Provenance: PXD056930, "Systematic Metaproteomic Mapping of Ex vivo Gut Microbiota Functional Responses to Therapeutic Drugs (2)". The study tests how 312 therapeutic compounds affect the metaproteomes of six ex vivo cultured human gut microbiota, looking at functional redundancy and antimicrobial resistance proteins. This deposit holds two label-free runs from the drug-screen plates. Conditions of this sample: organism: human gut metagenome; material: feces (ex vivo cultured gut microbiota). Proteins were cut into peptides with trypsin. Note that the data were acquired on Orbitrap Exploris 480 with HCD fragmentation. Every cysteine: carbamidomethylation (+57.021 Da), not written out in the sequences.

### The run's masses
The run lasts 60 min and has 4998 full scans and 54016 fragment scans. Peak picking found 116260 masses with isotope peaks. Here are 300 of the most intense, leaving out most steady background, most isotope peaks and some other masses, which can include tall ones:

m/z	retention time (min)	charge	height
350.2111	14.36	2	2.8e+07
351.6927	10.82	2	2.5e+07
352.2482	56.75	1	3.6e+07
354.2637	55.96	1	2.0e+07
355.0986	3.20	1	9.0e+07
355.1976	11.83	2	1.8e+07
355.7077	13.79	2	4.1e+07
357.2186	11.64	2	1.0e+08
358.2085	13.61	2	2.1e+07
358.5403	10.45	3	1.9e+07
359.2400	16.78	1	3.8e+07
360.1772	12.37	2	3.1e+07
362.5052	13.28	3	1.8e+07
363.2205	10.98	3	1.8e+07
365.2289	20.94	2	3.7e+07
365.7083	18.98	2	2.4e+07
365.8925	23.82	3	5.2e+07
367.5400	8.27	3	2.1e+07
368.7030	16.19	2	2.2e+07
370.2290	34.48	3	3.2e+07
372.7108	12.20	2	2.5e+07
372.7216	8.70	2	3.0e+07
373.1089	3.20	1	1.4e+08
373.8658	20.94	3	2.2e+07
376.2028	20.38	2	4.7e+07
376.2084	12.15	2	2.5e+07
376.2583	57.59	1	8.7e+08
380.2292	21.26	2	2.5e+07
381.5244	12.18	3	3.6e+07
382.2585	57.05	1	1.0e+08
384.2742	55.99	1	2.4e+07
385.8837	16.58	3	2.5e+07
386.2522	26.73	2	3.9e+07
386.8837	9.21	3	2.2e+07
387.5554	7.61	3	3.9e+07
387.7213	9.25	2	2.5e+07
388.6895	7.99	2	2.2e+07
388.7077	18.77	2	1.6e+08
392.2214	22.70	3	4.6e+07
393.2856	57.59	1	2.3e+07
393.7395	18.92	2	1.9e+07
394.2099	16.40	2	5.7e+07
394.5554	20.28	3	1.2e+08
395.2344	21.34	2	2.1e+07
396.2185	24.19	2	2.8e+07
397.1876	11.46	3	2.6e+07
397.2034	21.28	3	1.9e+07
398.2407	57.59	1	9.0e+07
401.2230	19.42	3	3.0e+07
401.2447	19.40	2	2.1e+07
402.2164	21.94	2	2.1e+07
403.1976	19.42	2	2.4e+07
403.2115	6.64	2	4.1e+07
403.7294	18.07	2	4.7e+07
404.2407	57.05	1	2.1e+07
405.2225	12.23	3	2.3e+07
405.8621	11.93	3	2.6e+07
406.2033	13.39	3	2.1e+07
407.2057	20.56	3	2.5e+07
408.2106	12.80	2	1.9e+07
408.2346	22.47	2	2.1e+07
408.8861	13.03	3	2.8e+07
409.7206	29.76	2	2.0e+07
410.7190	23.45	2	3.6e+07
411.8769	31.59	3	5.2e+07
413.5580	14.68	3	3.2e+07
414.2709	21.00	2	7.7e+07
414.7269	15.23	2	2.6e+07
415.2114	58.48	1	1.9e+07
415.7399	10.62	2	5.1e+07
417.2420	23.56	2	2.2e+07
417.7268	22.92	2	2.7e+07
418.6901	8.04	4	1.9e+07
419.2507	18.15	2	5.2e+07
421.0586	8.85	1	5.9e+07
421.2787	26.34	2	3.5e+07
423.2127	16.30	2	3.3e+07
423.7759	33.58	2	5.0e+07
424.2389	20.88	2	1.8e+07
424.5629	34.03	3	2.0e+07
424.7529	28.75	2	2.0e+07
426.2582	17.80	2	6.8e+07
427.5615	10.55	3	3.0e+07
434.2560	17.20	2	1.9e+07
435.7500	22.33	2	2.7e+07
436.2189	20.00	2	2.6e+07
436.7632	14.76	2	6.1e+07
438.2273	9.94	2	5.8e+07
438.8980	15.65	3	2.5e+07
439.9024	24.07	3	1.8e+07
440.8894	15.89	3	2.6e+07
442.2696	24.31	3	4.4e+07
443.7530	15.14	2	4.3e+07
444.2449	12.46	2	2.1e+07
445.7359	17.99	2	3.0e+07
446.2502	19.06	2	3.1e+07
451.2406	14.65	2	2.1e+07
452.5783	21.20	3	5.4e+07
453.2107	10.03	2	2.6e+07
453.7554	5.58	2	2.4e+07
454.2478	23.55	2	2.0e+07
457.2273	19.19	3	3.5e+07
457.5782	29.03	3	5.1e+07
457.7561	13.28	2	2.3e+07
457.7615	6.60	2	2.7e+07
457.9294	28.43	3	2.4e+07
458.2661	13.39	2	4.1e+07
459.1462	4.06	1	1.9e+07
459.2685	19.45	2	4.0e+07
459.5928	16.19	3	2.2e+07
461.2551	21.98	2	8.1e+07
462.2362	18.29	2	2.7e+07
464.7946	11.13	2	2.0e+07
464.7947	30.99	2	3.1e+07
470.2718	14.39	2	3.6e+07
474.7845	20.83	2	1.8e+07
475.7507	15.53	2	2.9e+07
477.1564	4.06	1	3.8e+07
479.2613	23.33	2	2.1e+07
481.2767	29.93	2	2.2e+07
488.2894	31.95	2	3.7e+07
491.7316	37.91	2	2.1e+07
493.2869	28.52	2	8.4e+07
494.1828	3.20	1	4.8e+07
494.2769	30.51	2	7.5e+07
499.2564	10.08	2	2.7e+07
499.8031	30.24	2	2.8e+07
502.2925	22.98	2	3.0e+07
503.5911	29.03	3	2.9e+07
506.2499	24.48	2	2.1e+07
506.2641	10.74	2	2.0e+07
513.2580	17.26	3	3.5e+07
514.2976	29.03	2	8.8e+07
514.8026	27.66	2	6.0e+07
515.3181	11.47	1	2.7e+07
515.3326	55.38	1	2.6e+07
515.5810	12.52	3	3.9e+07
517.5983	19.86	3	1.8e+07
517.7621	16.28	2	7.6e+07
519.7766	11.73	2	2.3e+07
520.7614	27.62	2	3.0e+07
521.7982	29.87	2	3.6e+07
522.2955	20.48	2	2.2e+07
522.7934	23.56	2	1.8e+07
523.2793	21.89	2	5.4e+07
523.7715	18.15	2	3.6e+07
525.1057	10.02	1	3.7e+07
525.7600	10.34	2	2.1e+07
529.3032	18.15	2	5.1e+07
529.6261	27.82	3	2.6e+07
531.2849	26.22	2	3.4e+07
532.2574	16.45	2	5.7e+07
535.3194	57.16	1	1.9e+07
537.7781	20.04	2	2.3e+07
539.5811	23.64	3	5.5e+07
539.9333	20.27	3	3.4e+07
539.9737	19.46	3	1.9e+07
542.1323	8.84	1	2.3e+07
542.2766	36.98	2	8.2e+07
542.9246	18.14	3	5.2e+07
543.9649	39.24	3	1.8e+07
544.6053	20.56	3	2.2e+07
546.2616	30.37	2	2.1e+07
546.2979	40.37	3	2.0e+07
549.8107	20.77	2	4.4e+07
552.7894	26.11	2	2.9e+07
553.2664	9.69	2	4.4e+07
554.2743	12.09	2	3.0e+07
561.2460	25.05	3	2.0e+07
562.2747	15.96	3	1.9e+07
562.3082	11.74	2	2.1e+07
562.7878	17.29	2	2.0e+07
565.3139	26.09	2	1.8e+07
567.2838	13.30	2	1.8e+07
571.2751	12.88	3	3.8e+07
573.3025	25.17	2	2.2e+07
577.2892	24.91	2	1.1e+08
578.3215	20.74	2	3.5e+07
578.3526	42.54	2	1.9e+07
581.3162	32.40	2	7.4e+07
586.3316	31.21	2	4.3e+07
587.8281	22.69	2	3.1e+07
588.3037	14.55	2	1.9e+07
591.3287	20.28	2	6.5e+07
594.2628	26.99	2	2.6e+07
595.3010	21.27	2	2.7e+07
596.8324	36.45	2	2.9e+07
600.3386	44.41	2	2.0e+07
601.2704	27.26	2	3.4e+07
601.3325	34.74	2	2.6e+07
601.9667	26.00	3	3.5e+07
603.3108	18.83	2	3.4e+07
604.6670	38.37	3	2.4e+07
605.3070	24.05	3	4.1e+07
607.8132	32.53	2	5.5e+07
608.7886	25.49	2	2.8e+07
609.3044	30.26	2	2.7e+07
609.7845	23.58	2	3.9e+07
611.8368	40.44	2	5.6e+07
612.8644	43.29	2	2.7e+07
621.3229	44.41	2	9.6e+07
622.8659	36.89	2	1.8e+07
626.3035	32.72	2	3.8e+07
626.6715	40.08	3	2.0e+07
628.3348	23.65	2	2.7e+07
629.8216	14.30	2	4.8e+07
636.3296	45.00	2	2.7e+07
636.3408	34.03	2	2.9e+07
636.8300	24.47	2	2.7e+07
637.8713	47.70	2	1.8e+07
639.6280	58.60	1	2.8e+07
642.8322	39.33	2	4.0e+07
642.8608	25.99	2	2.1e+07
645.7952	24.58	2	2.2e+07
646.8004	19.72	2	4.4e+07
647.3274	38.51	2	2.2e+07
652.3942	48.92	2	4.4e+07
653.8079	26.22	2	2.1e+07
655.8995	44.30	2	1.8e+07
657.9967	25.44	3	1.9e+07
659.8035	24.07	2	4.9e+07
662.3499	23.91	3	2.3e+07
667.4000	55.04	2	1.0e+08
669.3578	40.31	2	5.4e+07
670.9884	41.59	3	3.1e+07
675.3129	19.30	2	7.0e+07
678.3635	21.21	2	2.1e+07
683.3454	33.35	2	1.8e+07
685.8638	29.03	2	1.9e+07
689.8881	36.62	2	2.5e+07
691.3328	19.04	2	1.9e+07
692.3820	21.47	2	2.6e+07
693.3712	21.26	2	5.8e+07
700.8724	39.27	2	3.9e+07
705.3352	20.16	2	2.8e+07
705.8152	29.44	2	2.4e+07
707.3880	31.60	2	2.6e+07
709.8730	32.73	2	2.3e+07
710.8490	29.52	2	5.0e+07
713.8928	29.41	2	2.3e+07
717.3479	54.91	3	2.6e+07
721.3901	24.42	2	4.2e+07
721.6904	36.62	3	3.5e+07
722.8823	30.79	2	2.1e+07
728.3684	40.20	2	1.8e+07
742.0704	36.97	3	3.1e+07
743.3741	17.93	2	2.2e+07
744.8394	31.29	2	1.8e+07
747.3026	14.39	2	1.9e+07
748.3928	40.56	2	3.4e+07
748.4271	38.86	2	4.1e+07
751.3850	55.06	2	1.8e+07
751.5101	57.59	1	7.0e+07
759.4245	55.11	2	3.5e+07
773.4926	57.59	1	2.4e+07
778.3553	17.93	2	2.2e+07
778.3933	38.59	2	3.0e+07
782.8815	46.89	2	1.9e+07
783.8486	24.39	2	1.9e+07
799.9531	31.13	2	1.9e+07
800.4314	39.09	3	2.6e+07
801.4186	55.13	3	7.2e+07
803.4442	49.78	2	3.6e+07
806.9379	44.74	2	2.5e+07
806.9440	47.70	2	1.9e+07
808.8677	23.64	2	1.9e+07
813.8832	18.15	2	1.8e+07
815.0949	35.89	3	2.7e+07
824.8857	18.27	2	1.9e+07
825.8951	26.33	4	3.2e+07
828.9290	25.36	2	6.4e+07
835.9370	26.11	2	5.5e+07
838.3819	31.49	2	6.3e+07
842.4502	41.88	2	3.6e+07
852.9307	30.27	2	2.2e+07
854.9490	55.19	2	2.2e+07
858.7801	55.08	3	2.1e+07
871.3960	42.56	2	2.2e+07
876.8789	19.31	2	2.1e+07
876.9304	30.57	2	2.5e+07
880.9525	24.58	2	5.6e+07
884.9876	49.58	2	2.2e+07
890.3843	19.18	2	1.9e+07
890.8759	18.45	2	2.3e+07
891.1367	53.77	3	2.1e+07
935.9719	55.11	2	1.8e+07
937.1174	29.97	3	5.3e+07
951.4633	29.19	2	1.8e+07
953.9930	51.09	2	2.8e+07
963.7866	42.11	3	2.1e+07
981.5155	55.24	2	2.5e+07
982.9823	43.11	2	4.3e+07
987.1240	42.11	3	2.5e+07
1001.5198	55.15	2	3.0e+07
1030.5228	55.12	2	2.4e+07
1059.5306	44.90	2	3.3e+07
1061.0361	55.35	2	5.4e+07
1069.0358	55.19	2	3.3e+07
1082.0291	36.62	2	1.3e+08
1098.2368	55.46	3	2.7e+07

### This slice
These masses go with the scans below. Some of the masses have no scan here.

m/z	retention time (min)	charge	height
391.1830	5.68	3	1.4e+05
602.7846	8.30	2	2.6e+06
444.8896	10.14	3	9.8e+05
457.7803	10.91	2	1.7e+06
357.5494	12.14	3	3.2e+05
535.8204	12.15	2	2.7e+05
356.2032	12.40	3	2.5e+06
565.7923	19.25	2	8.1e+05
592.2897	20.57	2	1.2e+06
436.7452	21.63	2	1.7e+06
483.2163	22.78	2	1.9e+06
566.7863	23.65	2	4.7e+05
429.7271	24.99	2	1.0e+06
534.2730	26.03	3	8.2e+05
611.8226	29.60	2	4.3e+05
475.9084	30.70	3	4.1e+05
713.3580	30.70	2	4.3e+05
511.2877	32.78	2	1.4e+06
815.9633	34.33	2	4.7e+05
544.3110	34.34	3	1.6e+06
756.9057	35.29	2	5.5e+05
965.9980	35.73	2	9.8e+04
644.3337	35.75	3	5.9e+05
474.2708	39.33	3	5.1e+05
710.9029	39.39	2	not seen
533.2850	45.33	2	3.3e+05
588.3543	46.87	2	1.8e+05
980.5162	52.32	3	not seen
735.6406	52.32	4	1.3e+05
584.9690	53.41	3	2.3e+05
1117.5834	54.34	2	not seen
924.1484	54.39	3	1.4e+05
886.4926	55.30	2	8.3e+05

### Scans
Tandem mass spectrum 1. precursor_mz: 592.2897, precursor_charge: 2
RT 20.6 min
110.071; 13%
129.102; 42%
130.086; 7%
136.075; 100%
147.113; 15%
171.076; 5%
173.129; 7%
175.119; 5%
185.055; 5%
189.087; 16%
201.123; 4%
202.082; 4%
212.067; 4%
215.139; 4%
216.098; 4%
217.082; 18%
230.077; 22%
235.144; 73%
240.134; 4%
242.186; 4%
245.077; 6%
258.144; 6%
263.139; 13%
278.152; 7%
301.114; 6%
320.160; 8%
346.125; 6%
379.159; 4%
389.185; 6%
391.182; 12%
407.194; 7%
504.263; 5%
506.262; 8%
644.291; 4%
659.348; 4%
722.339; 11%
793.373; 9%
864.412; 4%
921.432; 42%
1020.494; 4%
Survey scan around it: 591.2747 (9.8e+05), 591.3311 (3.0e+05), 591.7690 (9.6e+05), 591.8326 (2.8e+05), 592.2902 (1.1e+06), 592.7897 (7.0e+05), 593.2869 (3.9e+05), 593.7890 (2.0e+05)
Ions assigned: 147.113 [y1 +K] | 278.152 [y2 +M] | 407.194 [y3 +E] | 506.262 [y4 +V] | 722.339 [y6 +SE] | 793.373 [y7 +A] | 864.412 [y8 +A] | 921.432 [y9 +G] | 1020.494 [y10 +V] | 263.139 [b2 +YV] | 320.160 [b3 +G] | 129.102 [y1-H2O] | 130.086 [y1-NH3] | 389.185 [y3-H2O] | 235.144 [a2] | 189.087 [SE-CO internal] | 217.082 [SE internal] | 136.075 [imm Y]
Candidate peptides:
  YVGAASEVEMK, probability 99%

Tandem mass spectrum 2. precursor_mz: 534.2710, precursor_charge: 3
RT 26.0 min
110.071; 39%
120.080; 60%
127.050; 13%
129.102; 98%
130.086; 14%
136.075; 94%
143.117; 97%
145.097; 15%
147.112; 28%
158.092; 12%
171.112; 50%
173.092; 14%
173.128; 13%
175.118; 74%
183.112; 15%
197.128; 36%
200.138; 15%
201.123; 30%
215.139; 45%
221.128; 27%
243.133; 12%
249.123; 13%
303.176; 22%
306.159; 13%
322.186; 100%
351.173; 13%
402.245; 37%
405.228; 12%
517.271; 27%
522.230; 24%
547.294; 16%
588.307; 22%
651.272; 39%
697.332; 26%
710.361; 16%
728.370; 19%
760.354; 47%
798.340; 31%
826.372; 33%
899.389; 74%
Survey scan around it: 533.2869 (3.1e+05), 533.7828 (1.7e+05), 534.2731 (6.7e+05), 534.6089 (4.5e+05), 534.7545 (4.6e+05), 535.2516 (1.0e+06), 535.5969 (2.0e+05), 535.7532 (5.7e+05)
Ions assigned: 175.118 [y1 +R] | 303.176 [y3 +GA] | 402.245 [y4 +V] | 517.271 [y5 +D] | 588.307 [y6 +A] | 760.354 [y8 +GD] | 351.173 [b3 +VNH] | 728.370 [b6 +LTY] | 158.092 [y1-NH3] | 547.294 [b5-H2O] | 710.361 [b6-H2O] | 110.071 [imm H] | 136.075 [imm Y]
Candidate peptides:
  VNHLTYIGDADVGAR, probability 99%

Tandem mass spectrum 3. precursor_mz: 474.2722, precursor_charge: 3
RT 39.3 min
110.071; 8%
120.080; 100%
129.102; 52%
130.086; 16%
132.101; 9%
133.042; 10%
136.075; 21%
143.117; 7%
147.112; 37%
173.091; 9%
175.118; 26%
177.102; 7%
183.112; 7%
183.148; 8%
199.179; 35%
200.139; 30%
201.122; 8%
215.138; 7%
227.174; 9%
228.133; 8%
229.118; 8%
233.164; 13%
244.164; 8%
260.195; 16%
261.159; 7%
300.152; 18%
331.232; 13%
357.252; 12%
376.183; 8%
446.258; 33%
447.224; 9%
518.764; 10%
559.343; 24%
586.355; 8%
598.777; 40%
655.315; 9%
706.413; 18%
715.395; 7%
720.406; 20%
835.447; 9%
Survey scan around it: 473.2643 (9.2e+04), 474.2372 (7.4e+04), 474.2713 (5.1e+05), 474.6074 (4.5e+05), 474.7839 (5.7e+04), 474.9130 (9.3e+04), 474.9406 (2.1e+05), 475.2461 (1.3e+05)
Ions assigned: 147.112 [y1 +K] | 260.195 [y2 +I] | 331.232 [y3 +A] | 446.258 [y4 +D] | 559.343 [y5 +I] | 706.413 [y6 +F] | 835.447 [y7 +E] | 200.139 [b2 +AK] | 586.355 [b6] | 715.395 [b7 +E] | 129.102 [y1-H2O] | 130.086 [y1-NH3] | 183.112 [b2-NH3] | 173.091 [TA internal] | 201.122 [ID-CO internal] | 215.138 [LT internal] | 229.118 [ID internal] | 233.164 [FI-CO internal] | 261.159 [FI internal] | 300.152 [IDA internal] | 376.183 [FID internal] | 447.224 [FIDA internal] | 120.080 [imm F]
Candidate peptides:
  AKLTTAEFIDAIK, probability 99%

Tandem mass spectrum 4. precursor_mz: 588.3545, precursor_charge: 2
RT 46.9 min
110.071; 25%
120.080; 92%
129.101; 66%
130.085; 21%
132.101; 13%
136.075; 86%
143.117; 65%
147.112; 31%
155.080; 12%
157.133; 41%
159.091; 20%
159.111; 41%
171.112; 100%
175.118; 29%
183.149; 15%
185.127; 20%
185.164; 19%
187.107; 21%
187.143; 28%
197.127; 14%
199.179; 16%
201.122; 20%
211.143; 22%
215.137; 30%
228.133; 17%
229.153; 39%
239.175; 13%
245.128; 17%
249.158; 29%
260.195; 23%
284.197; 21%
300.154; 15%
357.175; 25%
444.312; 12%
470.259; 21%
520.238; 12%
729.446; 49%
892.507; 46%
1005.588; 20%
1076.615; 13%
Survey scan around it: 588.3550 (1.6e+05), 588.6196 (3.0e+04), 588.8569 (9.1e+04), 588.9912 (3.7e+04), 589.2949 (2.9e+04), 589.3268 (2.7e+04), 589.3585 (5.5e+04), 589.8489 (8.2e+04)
Ions assigned: 147.112 [y1 +K] | 260.195 [y2 +I] | 444.312 [y4 +AL] | 729.446 [y7 +GID] | 892.507 [y8 +Y] | 1005.588 [y9 +L] | 171.112 [b2 +VA] | 284.197 [b3 +L] | 129.101 [y1-H2O] | 130.085 [y1-NH3] | 143.117 [a2] | 300.154 [IDA internal] | 357.175 [GIDA internal] | 136.075 [imm Y]
Candidate peptides:
  VALYGIDALIK, probability 99%

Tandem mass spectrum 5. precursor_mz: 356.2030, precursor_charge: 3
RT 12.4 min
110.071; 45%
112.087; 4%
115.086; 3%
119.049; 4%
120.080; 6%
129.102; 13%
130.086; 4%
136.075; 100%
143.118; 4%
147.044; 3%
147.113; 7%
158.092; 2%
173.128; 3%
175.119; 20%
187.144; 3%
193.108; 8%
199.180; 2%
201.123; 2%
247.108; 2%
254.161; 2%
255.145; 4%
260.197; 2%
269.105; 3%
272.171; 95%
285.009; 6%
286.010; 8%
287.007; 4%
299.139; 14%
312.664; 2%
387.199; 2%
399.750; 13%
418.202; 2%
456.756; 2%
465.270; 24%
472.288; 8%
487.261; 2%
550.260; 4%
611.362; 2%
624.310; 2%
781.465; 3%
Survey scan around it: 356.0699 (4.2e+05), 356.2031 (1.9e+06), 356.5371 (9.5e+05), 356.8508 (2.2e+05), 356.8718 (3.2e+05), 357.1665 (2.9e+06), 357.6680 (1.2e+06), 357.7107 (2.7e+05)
Ions assigned: 175.119 [y1 +R] | 472.288 [y4 +PTV] | 399.750 [y7 2+ +GVR(me)] | 465.270 [y8 2+ +M] | 269.105 [b2 +HM] | 158.092 [y1-NH3] | 781.465 [y7-NH3] | 456.756 [y8-NH3 2+] | 110.071 [imm H] | 112.087 [imm R-NH3]
Candidate peptides:
  HMGVR(me)PTVR, probability 70%

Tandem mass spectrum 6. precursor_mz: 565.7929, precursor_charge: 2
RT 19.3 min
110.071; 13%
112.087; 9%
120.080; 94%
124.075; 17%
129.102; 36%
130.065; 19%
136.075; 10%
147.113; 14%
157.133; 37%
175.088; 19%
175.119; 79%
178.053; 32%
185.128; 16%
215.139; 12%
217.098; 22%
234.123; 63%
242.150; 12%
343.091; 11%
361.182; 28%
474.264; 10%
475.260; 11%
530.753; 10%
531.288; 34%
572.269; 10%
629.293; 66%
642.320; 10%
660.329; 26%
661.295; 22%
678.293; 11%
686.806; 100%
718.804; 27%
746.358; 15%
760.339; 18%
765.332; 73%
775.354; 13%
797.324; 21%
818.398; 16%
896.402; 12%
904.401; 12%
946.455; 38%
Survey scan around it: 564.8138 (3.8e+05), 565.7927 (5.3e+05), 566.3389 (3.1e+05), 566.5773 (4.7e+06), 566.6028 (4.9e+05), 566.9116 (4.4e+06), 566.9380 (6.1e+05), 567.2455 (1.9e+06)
Ions assigned: 175.119 [y1 +R] | 475.260 [y4 +VNS] | 818.398 [y7 +DEV] | 946.455 [y9 +GA] | 185.128 [b2 +AL] | 242.150 [b3 +G] | 157.133 [a2] | 112.087 [imm R-NH3]
Candidate peptides:
  ALGADEVVNSR, probability 99%
Apparently also in the isolation window: NFDNM(ox)REDEGLADR [z=3] - 361.182 [y3] | 474.264 [y4] | 531.288 [y5] | 660.329 [y6] | 775.354 [y7] | 904.401 [y8]

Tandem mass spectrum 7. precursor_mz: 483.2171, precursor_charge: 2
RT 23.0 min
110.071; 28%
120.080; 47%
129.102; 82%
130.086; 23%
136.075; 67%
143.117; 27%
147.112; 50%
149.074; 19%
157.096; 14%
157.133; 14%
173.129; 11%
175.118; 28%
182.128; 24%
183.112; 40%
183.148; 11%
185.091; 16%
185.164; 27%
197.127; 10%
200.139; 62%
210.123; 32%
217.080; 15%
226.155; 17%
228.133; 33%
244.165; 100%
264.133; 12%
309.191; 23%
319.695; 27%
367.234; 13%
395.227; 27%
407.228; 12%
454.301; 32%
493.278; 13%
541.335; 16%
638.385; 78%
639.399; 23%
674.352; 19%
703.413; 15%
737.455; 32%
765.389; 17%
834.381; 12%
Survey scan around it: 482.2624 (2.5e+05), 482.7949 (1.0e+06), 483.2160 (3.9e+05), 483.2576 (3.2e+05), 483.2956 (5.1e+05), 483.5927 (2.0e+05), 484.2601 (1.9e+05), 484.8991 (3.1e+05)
Ions assigned: 147.112 [y1 +K] | 674.352 [y6] | 834.381 [y7 +C] | 129.102 [y1-H2O] | 130.086 [y1-NH3]
Candidate peptides:
  MCGPELMK, probability 90%

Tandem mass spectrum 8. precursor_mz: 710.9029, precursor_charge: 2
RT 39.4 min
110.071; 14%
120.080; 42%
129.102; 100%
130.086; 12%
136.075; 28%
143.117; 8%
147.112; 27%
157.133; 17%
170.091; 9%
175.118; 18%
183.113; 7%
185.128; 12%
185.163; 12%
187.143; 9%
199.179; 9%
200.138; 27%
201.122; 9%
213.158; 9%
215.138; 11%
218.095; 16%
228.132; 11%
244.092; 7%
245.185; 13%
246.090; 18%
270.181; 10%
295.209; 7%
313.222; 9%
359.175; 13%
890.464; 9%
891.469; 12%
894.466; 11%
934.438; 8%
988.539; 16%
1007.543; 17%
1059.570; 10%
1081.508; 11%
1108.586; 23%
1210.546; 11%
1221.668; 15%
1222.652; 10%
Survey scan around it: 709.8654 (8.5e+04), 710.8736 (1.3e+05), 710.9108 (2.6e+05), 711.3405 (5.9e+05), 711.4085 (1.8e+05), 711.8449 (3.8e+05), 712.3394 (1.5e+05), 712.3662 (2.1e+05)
Ions assigned: 147.112 [y1 +K] | 1007.543 [y9] | 1108.586 [y10 +T] | 1221.668 [y11 +L] | 200.138 [b2 +AK] | 313.222 [b3 +L] | 129.102 [y1-H2O] | 130.086 [y1-NH3] | 183.113 [b2-NH3] | 295.209 [b3-H2O] | 120.080 [imm F]
Candidate peptides:
  AKLTTAEFIDAIK, probability 90%

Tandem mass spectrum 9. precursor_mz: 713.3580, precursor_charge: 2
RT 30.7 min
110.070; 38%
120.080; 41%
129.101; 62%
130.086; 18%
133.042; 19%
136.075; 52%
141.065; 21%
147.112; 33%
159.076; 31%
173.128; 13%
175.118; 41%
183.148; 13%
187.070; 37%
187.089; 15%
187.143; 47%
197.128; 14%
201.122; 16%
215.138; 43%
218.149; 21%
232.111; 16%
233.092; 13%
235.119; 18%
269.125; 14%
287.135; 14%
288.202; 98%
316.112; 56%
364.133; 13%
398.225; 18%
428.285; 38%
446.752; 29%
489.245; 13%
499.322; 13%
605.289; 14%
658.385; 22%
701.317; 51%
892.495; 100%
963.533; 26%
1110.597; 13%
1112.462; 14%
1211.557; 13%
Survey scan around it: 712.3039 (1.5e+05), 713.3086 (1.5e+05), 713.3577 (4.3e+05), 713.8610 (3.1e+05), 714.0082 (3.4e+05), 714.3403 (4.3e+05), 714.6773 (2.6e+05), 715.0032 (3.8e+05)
Ions assigned: 175.118 [y1 +R] | 288.202 [y2 +L] | 658.385 [y6] | 398.225 [y7 2+ +H] | 892.495 [y8 +P] | 446.752 [y8 2+] | 963.533 [y9 +A] | 1110.597 [y10 +F] | 187.070 [b2 +DA] | 316.112 [b3 +E] | 159.076 [a2] | 235.119 [PH internal] | 110.070 [imm H] | 120.080 [imm F]
Candidate peptides:
  DAEFAPHAAIDLR, probability 99%

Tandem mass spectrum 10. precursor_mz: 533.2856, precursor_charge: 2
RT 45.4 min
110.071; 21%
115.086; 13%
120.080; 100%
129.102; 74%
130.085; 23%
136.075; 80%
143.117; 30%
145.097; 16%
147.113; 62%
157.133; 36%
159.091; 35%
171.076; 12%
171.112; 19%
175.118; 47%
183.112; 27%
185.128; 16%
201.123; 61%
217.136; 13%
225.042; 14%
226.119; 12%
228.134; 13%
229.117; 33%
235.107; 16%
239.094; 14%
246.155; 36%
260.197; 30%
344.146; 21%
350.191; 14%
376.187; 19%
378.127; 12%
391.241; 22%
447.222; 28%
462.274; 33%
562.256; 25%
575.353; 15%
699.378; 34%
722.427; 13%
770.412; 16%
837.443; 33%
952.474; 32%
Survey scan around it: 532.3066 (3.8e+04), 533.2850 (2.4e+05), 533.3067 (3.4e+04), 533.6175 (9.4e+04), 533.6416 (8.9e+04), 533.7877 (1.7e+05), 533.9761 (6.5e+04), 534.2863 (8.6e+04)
Ions assigned: 147.113 [y1 +K] | 260.197 [y2 +I] | 391.241 [y3 +M] | 462.274 [y4 +A] | 575.353 [y5 +I] | 722.427 [y6 +F] | 837.443 [y7 +D] | 952.474 [y8 +D] | 229.117 [b2 +LD] | 344.146 [b3 +D] | 129.102 [y1-H2O] | 130.085 [y1-NH3] | 201.123 [a2] | 157.133 [IA-CO internal] | 185.128 [IA internal] | 376.187 [DFI internal] | 378.127 [DDF internal] | 447.222 [DFIA internal] | 120.080 [imm F]
Candidate peptides:
  LDDFIAMIK, probability 99%

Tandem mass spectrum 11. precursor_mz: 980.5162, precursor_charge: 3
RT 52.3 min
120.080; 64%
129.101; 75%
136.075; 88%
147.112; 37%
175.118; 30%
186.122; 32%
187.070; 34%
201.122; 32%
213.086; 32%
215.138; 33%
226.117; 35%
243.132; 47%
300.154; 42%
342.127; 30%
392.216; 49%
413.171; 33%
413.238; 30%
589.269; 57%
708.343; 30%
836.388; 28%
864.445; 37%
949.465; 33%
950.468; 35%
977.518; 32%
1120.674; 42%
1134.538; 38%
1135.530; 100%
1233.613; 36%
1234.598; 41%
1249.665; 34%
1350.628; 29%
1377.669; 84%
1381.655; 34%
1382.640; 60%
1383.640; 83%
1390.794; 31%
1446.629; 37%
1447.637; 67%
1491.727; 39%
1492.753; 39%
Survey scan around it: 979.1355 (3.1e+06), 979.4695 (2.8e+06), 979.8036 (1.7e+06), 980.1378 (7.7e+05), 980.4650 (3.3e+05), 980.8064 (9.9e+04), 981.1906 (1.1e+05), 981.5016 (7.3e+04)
Ions assigned: 147.112 [y1 +K] | 1120.674 [y11] | 949.465 [b9] | 1135.530 [b11 +DA] | 1234.598 [b12 +V] | 129.101 [y1-H2O] | 226.117 [b3-H2O] | 300.154 [DIA internal] | 120.080 [imm F] | 136.075 [imm Y] | 950.468 [b9 13C]
Candidate peptides:
  SVGKVDEAYDAVSDIAAQGGTILFVGTKK, probability 60%

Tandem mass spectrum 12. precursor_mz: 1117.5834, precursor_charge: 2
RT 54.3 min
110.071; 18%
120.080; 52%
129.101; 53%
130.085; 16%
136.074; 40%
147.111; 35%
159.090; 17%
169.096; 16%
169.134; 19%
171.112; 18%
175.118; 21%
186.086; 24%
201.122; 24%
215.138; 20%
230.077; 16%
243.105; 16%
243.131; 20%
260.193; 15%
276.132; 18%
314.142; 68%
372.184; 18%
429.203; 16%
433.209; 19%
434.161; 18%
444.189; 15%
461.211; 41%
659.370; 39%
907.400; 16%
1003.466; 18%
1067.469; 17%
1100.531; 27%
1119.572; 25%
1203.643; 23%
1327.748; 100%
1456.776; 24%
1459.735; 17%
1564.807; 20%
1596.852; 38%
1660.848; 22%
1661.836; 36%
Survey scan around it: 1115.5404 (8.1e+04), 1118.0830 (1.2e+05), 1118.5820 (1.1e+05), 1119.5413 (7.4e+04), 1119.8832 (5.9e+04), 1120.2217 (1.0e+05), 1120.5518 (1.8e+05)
Ions assigned: 147.111 [y1 +K] | 260.193 [y2 +I] | 659.370 [y6] | 1327.748 [y12] | 1456.776 [y13 +E] | 1660.848 [y15 +GM(ox)] | 186.086 [b2 +AN] | 314.142 [b3 +Q] | 461.211 [b4 +F] | 907.400 [b8] | 129.101 [y1-H2O] | 130.085 [y1-NH3] | 1596.852 [y15-CH4SO] | 444.189 [b4-NH3] | 171.112 [LG internal] | 230.077 [ND internal] | 243.105 [NQ internal] | 276.132 [QF internal] | 120.080 [imm F]
Candidate peptides:
  ANQFLGM(ox)EPLPTFIANDVIK, probability 90%

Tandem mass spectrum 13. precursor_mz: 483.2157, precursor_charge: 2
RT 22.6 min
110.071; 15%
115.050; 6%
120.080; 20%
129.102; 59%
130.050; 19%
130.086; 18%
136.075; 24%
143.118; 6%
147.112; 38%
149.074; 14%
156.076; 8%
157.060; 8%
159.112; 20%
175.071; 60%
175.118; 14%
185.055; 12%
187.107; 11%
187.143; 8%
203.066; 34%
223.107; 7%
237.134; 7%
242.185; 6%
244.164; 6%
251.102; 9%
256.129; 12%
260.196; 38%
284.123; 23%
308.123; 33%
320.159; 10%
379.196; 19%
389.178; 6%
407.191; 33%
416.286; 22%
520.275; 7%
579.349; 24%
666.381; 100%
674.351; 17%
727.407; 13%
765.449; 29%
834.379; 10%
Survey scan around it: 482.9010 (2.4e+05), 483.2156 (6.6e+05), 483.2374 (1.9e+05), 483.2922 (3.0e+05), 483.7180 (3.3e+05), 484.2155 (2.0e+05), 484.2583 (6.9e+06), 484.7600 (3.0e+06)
The same precursor as scan 7 and at about the same time. Shared peaks include scan 7's y1, y6 and y7.
Ions assigned: 147.112 [y1 +K] | 520.275 [y4 +ELM] | 674.351 [y6 +GP] | 834.379 [y7 +C] | 129.102 [y1-H2O] | 130.086 [y1-NH3]
Candidate peptides:
  MCGPELMK, probability 90%

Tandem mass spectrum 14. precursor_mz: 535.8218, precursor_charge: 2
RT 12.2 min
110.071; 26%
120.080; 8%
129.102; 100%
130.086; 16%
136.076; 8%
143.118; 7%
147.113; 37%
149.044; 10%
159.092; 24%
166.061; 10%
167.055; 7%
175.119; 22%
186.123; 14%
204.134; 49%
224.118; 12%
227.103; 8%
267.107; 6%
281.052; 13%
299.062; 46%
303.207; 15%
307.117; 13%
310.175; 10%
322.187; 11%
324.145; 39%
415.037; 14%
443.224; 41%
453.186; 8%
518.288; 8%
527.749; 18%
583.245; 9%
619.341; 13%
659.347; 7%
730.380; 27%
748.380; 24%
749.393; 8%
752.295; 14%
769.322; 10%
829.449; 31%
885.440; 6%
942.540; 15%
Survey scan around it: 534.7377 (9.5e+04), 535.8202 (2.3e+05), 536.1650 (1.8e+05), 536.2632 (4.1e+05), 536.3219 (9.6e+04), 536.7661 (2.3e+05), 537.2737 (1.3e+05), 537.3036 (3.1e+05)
Ions assigned: 175.119 [y1 +R] | 659.347 [y5] | 730.380 [y6 +A] | 829.449 [y7 +V] | 942.540 [y8 +L]
Candidate peptides:
  KLVAQVEQR, probability 90%

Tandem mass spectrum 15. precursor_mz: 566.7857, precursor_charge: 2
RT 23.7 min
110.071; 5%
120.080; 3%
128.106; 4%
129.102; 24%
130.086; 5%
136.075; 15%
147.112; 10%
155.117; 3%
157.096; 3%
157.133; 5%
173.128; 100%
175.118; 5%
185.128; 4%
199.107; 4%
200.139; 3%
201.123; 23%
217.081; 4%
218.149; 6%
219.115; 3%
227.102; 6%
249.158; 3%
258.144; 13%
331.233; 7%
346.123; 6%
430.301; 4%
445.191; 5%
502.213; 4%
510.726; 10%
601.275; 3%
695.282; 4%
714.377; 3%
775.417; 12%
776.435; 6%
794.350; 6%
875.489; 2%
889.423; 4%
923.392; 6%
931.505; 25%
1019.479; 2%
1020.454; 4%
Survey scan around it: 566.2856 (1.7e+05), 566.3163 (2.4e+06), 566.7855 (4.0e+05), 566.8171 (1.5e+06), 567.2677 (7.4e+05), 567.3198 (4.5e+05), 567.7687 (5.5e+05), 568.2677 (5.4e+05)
Ions assigned: 147.112 [y1 +K] | 218.149 [y2 +A] | 1019.479 [y10] | 185.128 [b2 +IA] | 129.102 [y1-H2O] | 130.086 [y1-NH3] | 200.139 [y2-H2O] | 201.123 [y2-NH3] | 157.133 [a2]
Candidate peptides:
  IAGTEAADWAK, probability 90%
Apparently also in the isolation window: TVGVSEEVLAK [z=2] - 258.144 [b3] | 331.233 [y3] | 430.301 [y4] | 775.417 [y7] | 931.505 [y9]

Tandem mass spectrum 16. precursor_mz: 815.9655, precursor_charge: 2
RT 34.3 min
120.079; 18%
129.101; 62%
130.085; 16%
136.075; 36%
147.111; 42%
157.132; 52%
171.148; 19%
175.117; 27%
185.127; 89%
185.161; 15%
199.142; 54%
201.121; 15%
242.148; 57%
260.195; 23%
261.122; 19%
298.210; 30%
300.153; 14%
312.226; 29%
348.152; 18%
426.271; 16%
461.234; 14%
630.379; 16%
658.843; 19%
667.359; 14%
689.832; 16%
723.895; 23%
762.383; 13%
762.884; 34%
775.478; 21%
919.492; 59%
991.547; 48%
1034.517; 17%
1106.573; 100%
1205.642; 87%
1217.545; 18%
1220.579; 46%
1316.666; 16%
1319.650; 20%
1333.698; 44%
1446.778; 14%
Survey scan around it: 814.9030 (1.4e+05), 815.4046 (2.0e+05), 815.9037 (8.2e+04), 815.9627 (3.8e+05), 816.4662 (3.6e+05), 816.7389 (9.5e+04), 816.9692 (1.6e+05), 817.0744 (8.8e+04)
Ions assigned: 147.111 [y1 +K] | 260.195 [y2 +L] | 775.478 [y6] | 991.547 [y8 +SE] | 1106.573 [y9 +D] | 1205.642 [y10 +V] | 1333.698 [y11 +Q] | 667.359 [y11 2+] | 1446.778 [y12 +L] | 723.895 [y12 2+] | 185.127 [b2 +AL] | 298.210 [b3 +L] | 426.271 [b4 +Q] | 129.101 [y1-H2O] | 130.085 [y1-NH3] | 1316.666 [y11-NH3] | 658.843 [y11-NH3 2+] | 157.132 [a2] | 242.148 [LQ internal] | 136.075 [imm Y]
Candidate peptides:
  ALLQVDSEYRPVLK, probability 99%

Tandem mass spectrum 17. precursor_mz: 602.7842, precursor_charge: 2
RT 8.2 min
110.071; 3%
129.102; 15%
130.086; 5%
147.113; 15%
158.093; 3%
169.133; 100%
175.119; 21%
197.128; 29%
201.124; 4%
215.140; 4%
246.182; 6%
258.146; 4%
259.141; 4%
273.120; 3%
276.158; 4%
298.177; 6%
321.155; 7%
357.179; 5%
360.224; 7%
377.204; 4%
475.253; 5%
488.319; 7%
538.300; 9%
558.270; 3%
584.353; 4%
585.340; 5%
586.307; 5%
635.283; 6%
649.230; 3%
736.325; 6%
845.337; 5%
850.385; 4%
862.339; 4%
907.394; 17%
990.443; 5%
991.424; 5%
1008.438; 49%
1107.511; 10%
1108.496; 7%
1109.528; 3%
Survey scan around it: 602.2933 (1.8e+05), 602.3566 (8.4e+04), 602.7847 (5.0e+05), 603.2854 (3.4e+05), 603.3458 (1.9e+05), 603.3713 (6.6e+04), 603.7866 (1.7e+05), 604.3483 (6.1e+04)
Ions assigned: 147.113 [y1 +K] | 246.182 [y2 +V] | 360.224 [y3 +N] | 475.253 [y4 +D] | 635.283 [y5 +C] | 736.325 [y6 +T] | 907.394 [y8 +GN] | 1008.438 [y9 +T] | 1107.511 [y10 +V] | 197.128 [b2 +PV] | 298.177 [b3 +T] | 845.337 [b8] | 129.102 [y1-H2O] | 130.086 [y1-NH3] | 991.424 [y9-NH3] | 169.133 [a2] | 201.124 [VT internal] | 258.146 [VTG internal] | 273.120 [TGN internal]
Candidate peptides:
  PVTGNTCDNVK, probability 99%

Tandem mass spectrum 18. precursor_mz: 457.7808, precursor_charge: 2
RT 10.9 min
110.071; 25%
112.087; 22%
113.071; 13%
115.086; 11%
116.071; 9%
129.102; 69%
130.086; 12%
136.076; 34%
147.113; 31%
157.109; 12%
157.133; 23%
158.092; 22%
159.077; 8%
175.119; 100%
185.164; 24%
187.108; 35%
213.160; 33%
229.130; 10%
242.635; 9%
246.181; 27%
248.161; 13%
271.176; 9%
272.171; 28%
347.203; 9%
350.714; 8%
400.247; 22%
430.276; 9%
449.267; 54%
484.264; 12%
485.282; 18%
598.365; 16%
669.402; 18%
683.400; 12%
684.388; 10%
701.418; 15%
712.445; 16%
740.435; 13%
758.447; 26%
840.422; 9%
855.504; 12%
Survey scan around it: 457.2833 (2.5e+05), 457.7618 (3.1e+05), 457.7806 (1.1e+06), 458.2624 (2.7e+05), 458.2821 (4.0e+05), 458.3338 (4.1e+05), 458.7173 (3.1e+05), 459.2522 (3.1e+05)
Ions assigned: 175.119 [y1 +R] | 430.276 [y4 +IAA] | 758.447 [y8] | 485.282 [b5] | 598.365 [b6 +I] | 669.402 [b7 +A] | 740.435 [b8 +A] | 157.109 [y1-H2O] | 158.092 [y1-NH3] | 229.130 [y2-NH3] | 712.445 [a8] | 449.267 [precursor-NH3 2+] | 112.087 [imm R-NH3]
Candidate peptides:
  RGSAIIAAR, probability 99%

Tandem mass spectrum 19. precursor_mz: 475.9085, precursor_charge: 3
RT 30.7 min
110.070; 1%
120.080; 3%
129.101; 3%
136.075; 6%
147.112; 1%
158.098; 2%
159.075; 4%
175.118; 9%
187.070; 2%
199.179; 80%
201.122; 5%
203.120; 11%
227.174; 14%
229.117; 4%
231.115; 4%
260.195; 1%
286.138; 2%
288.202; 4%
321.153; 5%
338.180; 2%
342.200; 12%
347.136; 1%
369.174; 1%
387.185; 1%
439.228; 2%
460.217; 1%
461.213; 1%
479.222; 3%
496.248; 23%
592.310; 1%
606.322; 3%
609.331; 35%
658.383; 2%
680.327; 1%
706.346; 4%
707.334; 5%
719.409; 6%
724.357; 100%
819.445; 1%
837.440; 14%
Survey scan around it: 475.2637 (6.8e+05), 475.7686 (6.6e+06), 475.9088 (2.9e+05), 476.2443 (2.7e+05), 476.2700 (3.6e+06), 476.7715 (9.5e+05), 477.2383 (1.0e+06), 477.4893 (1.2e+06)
The same neutral mass as scan 9, in a different charge state and at about the same time. Recurring here: scan 9's b2, y1, y2 and y6.
Ions assigned: 175.118 [y1 +R] | 288.202 [y2 +L] | 658.383 [y6] | 187.070 [b2 +DA] | 159.075 [a2] | 110.070 [imm H] | 120.080 [imm F]
Candidate peptides:
  DAEFAPHAAIDLR, probability 60%
  YSLNELNAIM(ox)NK, probability 5%

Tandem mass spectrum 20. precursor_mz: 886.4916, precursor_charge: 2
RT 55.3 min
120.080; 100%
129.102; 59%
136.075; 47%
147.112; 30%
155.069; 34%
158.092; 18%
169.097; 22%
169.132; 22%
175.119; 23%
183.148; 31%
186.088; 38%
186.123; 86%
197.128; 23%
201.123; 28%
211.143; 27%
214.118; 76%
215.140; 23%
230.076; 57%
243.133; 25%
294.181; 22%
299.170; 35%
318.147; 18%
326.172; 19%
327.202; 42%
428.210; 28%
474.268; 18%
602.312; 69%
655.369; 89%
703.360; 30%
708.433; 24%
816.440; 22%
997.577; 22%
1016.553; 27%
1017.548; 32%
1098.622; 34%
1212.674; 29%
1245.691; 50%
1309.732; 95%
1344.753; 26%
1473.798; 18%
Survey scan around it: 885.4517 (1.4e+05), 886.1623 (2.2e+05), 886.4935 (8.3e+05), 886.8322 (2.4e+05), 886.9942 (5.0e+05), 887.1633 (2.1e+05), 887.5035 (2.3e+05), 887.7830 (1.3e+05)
Ions assigned: 997.577 [y9] | 1098.622 [y10 +T] | 1245.691 [y11 +F] | 1344.753 [y12 +V] | 1473.798 [y13 +E] | 186.088 [b2 +NA] | 299.170 [b3 +L] | 428.210 [b4 +E] | 211.143 [y2-H2O] | 158.092 [a2] | 120.080 [imm F]
Candidate peptides:
  NALEVFTTALNNVRPL, probability 90%

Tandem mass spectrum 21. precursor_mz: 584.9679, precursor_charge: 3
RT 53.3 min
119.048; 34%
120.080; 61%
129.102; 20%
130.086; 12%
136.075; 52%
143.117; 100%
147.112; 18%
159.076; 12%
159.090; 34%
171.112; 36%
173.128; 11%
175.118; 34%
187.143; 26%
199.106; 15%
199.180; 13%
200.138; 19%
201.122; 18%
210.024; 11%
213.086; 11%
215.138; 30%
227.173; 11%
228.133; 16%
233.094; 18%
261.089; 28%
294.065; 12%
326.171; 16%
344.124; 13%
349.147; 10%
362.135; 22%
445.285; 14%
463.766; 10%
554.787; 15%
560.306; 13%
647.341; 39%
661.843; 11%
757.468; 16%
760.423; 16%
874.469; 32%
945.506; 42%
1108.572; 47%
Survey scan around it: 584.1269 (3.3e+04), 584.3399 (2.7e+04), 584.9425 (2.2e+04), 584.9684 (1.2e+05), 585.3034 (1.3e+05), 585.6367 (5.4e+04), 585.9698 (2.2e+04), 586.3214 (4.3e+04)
Ions assigned: 175.118 [y1 +R] | 445.285 [y4 +AAK] | 560.306 [y5 +D] | 647.341 [y6 +S] | 760.423 [y7 +I] | 874.469 [y8 +N] | 945.506 [y9 +A] | 1108.572 [y10 +Y] | 554.787 [y10 2+] | 171.112 [b2 +GI] | 143.117 [a2] | 173.128 [IS-CO internal] | 187.143 [TI-CO internal] | 200.138 [AK internal] | 201.122 [IS internal] | 215.138 [TI internal] | 228.133 [NI internal] | 233.094 [ME-CO internal] | 261.089 [ME internal] | 344.124 [MET-H2O internal] | 349.147 [YAN internal] | 362.135 [MET internal] | 136.075 [imm Y]
Candidate peptides:
  GIMETIYANISDAAKR, probability 99%

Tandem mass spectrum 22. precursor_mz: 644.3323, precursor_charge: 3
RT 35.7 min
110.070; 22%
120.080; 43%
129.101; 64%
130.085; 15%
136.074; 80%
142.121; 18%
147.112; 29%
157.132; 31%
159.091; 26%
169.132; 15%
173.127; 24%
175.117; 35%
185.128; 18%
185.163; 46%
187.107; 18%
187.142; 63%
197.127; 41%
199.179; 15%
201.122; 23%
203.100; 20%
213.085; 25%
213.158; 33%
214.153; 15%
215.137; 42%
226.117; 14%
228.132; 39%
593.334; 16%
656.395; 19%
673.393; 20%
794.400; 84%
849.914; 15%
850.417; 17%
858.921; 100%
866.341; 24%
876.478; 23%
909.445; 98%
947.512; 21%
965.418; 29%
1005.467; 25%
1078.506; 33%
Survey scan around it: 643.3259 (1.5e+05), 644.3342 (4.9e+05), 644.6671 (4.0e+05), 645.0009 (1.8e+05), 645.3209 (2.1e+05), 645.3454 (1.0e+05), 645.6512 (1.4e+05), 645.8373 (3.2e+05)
Ions assigned: 175.117 [y1 +R] | 673.393 [y7] | 593.334 [y11 2+] | 794.400 [y15 2+] | 858.921 [y16 2+ +E] | 909.445 [y17 2+ +T] | 215.137 [b2 +IT] | 849.914 [y16-H2O 2+] | 850.417 [y16-NH3 2+] | 197.127 [b2-H2O] | 187.142 [a2]
Candidate peptides:
  ITEGSEEQRIDAAIAATR, probability 90%

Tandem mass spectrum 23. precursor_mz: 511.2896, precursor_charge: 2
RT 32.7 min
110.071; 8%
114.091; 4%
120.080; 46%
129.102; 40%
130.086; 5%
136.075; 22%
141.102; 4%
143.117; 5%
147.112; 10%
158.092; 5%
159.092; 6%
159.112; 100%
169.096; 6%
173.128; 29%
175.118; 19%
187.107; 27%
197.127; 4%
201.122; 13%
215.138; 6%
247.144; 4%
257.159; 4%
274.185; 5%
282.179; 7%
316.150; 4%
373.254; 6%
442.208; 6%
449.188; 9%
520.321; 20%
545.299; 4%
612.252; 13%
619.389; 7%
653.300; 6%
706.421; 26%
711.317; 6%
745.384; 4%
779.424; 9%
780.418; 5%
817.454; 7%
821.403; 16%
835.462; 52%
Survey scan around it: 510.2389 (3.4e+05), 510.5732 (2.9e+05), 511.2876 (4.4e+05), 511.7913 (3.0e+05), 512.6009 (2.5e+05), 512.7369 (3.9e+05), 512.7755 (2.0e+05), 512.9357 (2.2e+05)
Ions assigned: 175.118 [y1 +R] | 274.185 [y2 +V] | 373.254 [y3 +V] | 520.321 [y4 +F] | 619.389 [y5 +V] | 706.421 [y6 +S] | 835.462 [y7 +E] | 187.107 [b2 +SV] | 316.150 [b3 +E] | 158.092 [y1-NH3] | 257.159 [y2-NH3] | 817.454 [y7-H2O] | 169.096 [b2-H2O] | 159.112 [a2] | 247.144 [VF internal] | 120.080 [imm F]
Candidate peptides:
  SVESVFVVR, probability 99%

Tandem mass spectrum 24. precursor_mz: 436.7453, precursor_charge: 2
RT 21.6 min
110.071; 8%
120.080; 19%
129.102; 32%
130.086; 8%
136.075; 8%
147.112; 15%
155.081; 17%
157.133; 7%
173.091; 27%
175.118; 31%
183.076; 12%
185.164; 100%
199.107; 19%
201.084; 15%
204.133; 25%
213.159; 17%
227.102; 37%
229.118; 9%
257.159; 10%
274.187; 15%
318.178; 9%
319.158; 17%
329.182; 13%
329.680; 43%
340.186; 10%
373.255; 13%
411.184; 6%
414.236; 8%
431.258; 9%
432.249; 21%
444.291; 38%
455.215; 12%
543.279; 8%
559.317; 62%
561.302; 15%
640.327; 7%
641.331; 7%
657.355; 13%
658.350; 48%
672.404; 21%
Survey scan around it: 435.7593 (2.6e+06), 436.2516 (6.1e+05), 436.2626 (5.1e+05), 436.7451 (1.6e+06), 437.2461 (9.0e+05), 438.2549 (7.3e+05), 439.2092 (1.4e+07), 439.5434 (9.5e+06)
Ions assigned: 175.118 [y1 +R] | 274.187 [y2 +V] | 373.255 [y3 +V] | 444.291 [y4 +A] | 559.317 [y5 +D] | 672.404 [y6 +L] | 201.084 [b2 +EA] | 257.159 [y2-NH3] | 183.076 [b2-H2O] | 411.184 [b4-H2O] | 173.091 [a2]
Candidate peptides:
  EALDAVVR, probability 95%
  EAVEAVVR, probability 5%

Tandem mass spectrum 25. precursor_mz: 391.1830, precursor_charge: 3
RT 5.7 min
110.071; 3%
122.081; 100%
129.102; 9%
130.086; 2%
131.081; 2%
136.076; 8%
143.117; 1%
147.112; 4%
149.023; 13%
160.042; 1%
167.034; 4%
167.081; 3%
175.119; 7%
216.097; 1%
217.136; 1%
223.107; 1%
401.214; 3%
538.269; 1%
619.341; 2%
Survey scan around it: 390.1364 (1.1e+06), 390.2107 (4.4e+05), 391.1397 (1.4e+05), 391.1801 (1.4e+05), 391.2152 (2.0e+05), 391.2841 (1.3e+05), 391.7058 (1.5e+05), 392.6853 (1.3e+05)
Ions assigned: 175.119 [y1 +R] | 401.214 [y3 +PE] | 538.269 [y4 +H] | 110.071 [imm H]
Candidate peptides:
  EMMNKHPER, probability 90%

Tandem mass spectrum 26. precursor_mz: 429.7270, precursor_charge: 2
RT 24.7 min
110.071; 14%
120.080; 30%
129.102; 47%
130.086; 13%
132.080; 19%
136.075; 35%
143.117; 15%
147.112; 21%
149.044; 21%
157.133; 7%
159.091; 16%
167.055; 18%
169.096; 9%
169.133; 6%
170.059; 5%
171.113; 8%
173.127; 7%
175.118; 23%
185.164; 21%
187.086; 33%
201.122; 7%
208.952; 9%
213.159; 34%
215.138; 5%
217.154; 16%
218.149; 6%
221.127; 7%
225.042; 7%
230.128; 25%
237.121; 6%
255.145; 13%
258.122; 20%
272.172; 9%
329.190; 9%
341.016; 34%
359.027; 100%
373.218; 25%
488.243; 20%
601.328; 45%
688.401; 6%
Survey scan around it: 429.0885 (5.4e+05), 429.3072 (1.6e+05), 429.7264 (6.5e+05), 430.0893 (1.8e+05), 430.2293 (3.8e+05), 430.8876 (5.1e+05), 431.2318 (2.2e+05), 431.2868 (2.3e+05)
Ions assigned: 175.118 [y1 +R] | 272.172 [y2 +P] | 373.218 [y3 +T] | 488.243 [y4 +D] | 601.328 [y5 +I] | 258.122 [b2 +AW] | 255.145 [y2-NH3] | 230.128 [a2] | 159.091 [imm W]
Candidate peptides:
  AWIDTPR, probability 99%

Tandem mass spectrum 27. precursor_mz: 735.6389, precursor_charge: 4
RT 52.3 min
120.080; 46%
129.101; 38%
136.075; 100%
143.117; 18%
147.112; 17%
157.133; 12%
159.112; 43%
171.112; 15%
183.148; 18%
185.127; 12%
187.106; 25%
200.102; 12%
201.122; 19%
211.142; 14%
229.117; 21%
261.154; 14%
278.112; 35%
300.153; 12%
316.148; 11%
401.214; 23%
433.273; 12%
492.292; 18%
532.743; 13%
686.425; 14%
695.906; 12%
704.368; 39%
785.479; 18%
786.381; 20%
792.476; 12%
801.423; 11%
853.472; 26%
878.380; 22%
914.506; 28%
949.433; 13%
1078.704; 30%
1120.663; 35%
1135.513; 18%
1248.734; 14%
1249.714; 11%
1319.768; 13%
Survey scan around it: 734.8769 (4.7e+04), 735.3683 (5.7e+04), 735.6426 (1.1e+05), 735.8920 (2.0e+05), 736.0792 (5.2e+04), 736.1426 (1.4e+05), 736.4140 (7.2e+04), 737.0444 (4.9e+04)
Ions assigned: 147.112 [y1 +K] | 433.273 [y4 +GTK] | 1120.663 [y11] | 1248.734 [y12 +Q] | 1319.768 [y13 +A] | 695.906 [y14 2+ +A] | 853.472 [y17 2+ +SDI] | 187.106 [b2 +SV] | 786.381 [b8] | 532.743 [b10 2+ +YD] | 1135.513 [b11 +A] | 129.101 [y1-H2O] | 159.112 [a2] | 143.117 [AV-CO internal] | 157.133 [IA-CO internal] | 171.112 [AV internal] | 185.127 [IA internal] | 200.102 [AQ internal] | 201.122 [DI-CO internal] | 229.117 [DI internal] | 300.153 [DIA internal] | 316.148 [SDI internal] | 120.080 [imm F] | 136.075 [imm Y]
Candidate peptides:
  SVGKVDEAYDAVSDIAAQGGTILFVGTKK, probability 90%

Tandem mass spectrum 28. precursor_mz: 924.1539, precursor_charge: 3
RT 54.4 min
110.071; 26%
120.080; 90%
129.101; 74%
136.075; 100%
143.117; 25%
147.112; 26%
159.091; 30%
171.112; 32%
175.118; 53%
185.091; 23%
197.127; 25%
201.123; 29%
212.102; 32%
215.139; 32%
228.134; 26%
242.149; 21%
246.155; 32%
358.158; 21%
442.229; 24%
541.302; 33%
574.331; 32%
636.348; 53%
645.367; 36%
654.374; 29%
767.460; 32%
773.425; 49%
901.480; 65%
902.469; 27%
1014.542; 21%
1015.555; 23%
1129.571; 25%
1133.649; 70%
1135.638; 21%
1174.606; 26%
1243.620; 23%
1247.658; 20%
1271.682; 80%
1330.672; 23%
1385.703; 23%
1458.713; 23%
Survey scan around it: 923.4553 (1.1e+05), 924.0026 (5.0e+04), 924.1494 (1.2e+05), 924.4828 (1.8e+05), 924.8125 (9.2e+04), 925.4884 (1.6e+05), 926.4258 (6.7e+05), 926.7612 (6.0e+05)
Ions assigned: 175.118 [y1 +R] | 246.155 [y2 +A] | 574.331 [y5 +TNI] | 645.367 [y6 +A] | 773.425 [y7 +Q] | 901.480 [y8 +Q] | 1243.620 [y11 +NDL] | 1330.672 [y12 +S] | 1458.713 [y14 +GA] | 171.112 [b2 +VA] | 541.302 [b5 +EQL] | 654.374 [b6 +I] | 767.460 [b7 +L] | 143.117 [a2] | 1385.703 [precursor 2+] | 358.158 [LED internal] | 442.229 [AEQL internal]
Candidate peptides:
  VAEQLILEDISTGASNDLQQATNIAR, probability 90%

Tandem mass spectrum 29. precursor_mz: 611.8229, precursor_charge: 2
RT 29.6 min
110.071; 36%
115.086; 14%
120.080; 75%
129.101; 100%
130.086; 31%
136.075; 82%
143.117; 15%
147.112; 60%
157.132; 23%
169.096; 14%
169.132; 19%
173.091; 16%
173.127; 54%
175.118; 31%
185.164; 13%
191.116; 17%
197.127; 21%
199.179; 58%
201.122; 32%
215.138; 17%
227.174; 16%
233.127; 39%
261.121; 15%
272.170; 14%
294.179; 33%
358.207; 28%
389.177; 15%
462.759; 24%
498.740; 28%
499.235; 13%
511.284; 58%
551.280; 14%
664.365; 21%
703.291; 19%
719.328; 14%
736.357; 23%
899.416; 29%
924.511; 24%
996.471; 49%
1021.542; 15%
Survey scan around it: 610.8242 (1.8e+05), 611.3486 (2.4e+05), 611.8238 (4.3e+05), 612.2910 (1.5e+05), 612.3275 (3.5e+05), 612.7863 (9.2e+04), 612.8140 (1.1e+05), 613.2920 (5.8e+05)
Ions assigned: 147.112 [y1 +K] | 294.179 [y2 +F] | 736.357 [y6] | 899.416 [y7 +Y] | 996.471 [y8 +P] | 498.740 [y8 2+] | 227.174 [b2 +IL] | 129.101 [y1-H2O] | 130.086 [y1-NH3] | 719.328 [y6-NH3] | 199.179 [a2] | 233.127 [PY-CO internal] | 261.121 [PY internal] | 389.177 [PYQ internal] | 120.080 [imm F] | 136.075 [imm Y]
Candidate peptides:
  ILPYQQADFK, probability 90%

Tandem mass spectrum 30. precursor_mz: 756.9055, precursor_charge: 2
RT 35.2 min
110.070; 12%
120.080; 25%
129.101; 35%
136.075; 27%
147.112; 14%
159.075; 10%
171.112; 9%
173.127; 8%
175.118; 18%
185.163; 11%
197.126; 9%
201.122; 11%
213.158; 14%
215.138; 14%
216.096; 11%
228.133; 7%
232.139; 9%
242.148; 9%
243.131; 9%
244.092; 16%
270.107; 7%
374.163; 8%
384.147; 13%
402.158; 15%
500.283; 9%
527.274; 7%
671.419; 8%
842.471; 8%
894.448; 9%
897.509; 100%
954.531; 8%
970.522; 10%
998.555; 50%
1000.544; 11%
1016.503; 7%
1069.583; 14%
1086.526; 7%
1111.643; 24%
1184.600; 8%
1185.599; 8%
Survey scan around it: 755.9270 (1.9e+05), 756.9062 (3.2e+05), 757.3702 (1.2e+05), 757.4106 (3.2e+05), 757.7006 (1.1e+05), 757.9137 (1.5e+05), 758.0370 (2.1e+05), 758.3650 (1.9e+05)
Ions assigned: 175.118 [y1 +R] | 232.139 [y2 +G] | 671.419 [y7] | 897.509 [y9 +PE] | 998.555 [y10 +T] | 1111.643 [y11 +I] | 159.075 [b2 +SA] | 216.096 [b3 +G] | 402.158 [b5 +GE] | 384.147 [b5-H2O] | 374.163 [a5] | 171.112 [GL internal] | 185.163 [LV-CO internal] | 197.126 [IT-H2O internal] | 213.158 [LV internal] | 215.138 [IT internal] | 228.133 [AVG internal] | 243.131 [EI internal] | 244.092 [GGE internal]
Candidate peptides:
  SAGGEITPEGLVAVGR, probability 99%

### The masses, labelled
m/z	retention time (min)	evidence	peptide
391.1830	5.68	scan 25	EMMNKHPER
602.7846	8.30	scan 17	PVTGNTCDNVK
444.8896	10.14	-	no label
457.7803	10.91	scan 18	RGSAIIAAR
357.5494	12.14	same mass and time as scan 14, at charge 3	KLVAQVEQR
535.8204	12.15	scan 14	KLVAQVEQR
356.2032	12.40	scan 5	HMGVR(me)PTVR (uncertain)
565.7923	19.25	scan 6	ALGADEVVNSR
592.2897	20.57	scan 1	YVGAASEVEMK
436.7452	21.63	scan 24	EALDAVVR
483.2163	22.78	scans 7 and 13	MCGPELMK
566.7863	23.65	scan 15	IAGTEAADWAK
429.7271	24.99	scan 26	AWIDTPR
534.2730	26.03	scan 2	VNHLTYIGDADVGAR
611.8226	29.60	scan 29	ILPYQQADFK
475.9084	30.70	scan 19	DAEFAPHAAIDLR (uncertain)
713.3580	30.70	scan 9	DAEFAPHAAIDLR
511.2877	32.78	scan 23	SVESVFVVR
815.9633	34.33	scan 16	ALLQVDSEYRPVLK
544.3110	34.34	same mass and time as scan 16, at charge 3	ALLQVDSEYRPVLK
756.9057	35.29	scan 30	SAGGEITPEGLVAVGR
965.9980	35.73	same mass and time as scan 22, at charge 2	ITEGSEEQRIDAAIAATR
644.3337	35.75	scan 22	ITEGSEEQRIDAAIAATR
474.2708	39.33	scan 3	AKLTTAEFIDAIK
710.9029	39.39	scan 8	AKLTTAEFIDAIK
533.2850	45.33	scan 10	LDDFIAMIK
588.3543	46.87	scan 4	VALYGIDALIK
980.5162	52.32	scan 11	SVGKVDEAYDAVSDIAAQGGTILFVGTKK (uncertain)
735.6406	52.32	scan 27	SVGKVDEAYDAVSDIAAQGGTILFVGTKK
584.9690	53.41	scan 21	GIMETIYANISDAAKR
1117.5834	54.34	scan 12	ANQFLGM(ox)EPLPTFIANDVIK
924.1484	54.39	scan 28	VAEQLILEDISTGASNDLQQATNIAR
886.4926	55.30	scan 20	NALEVFTTALNNVRPL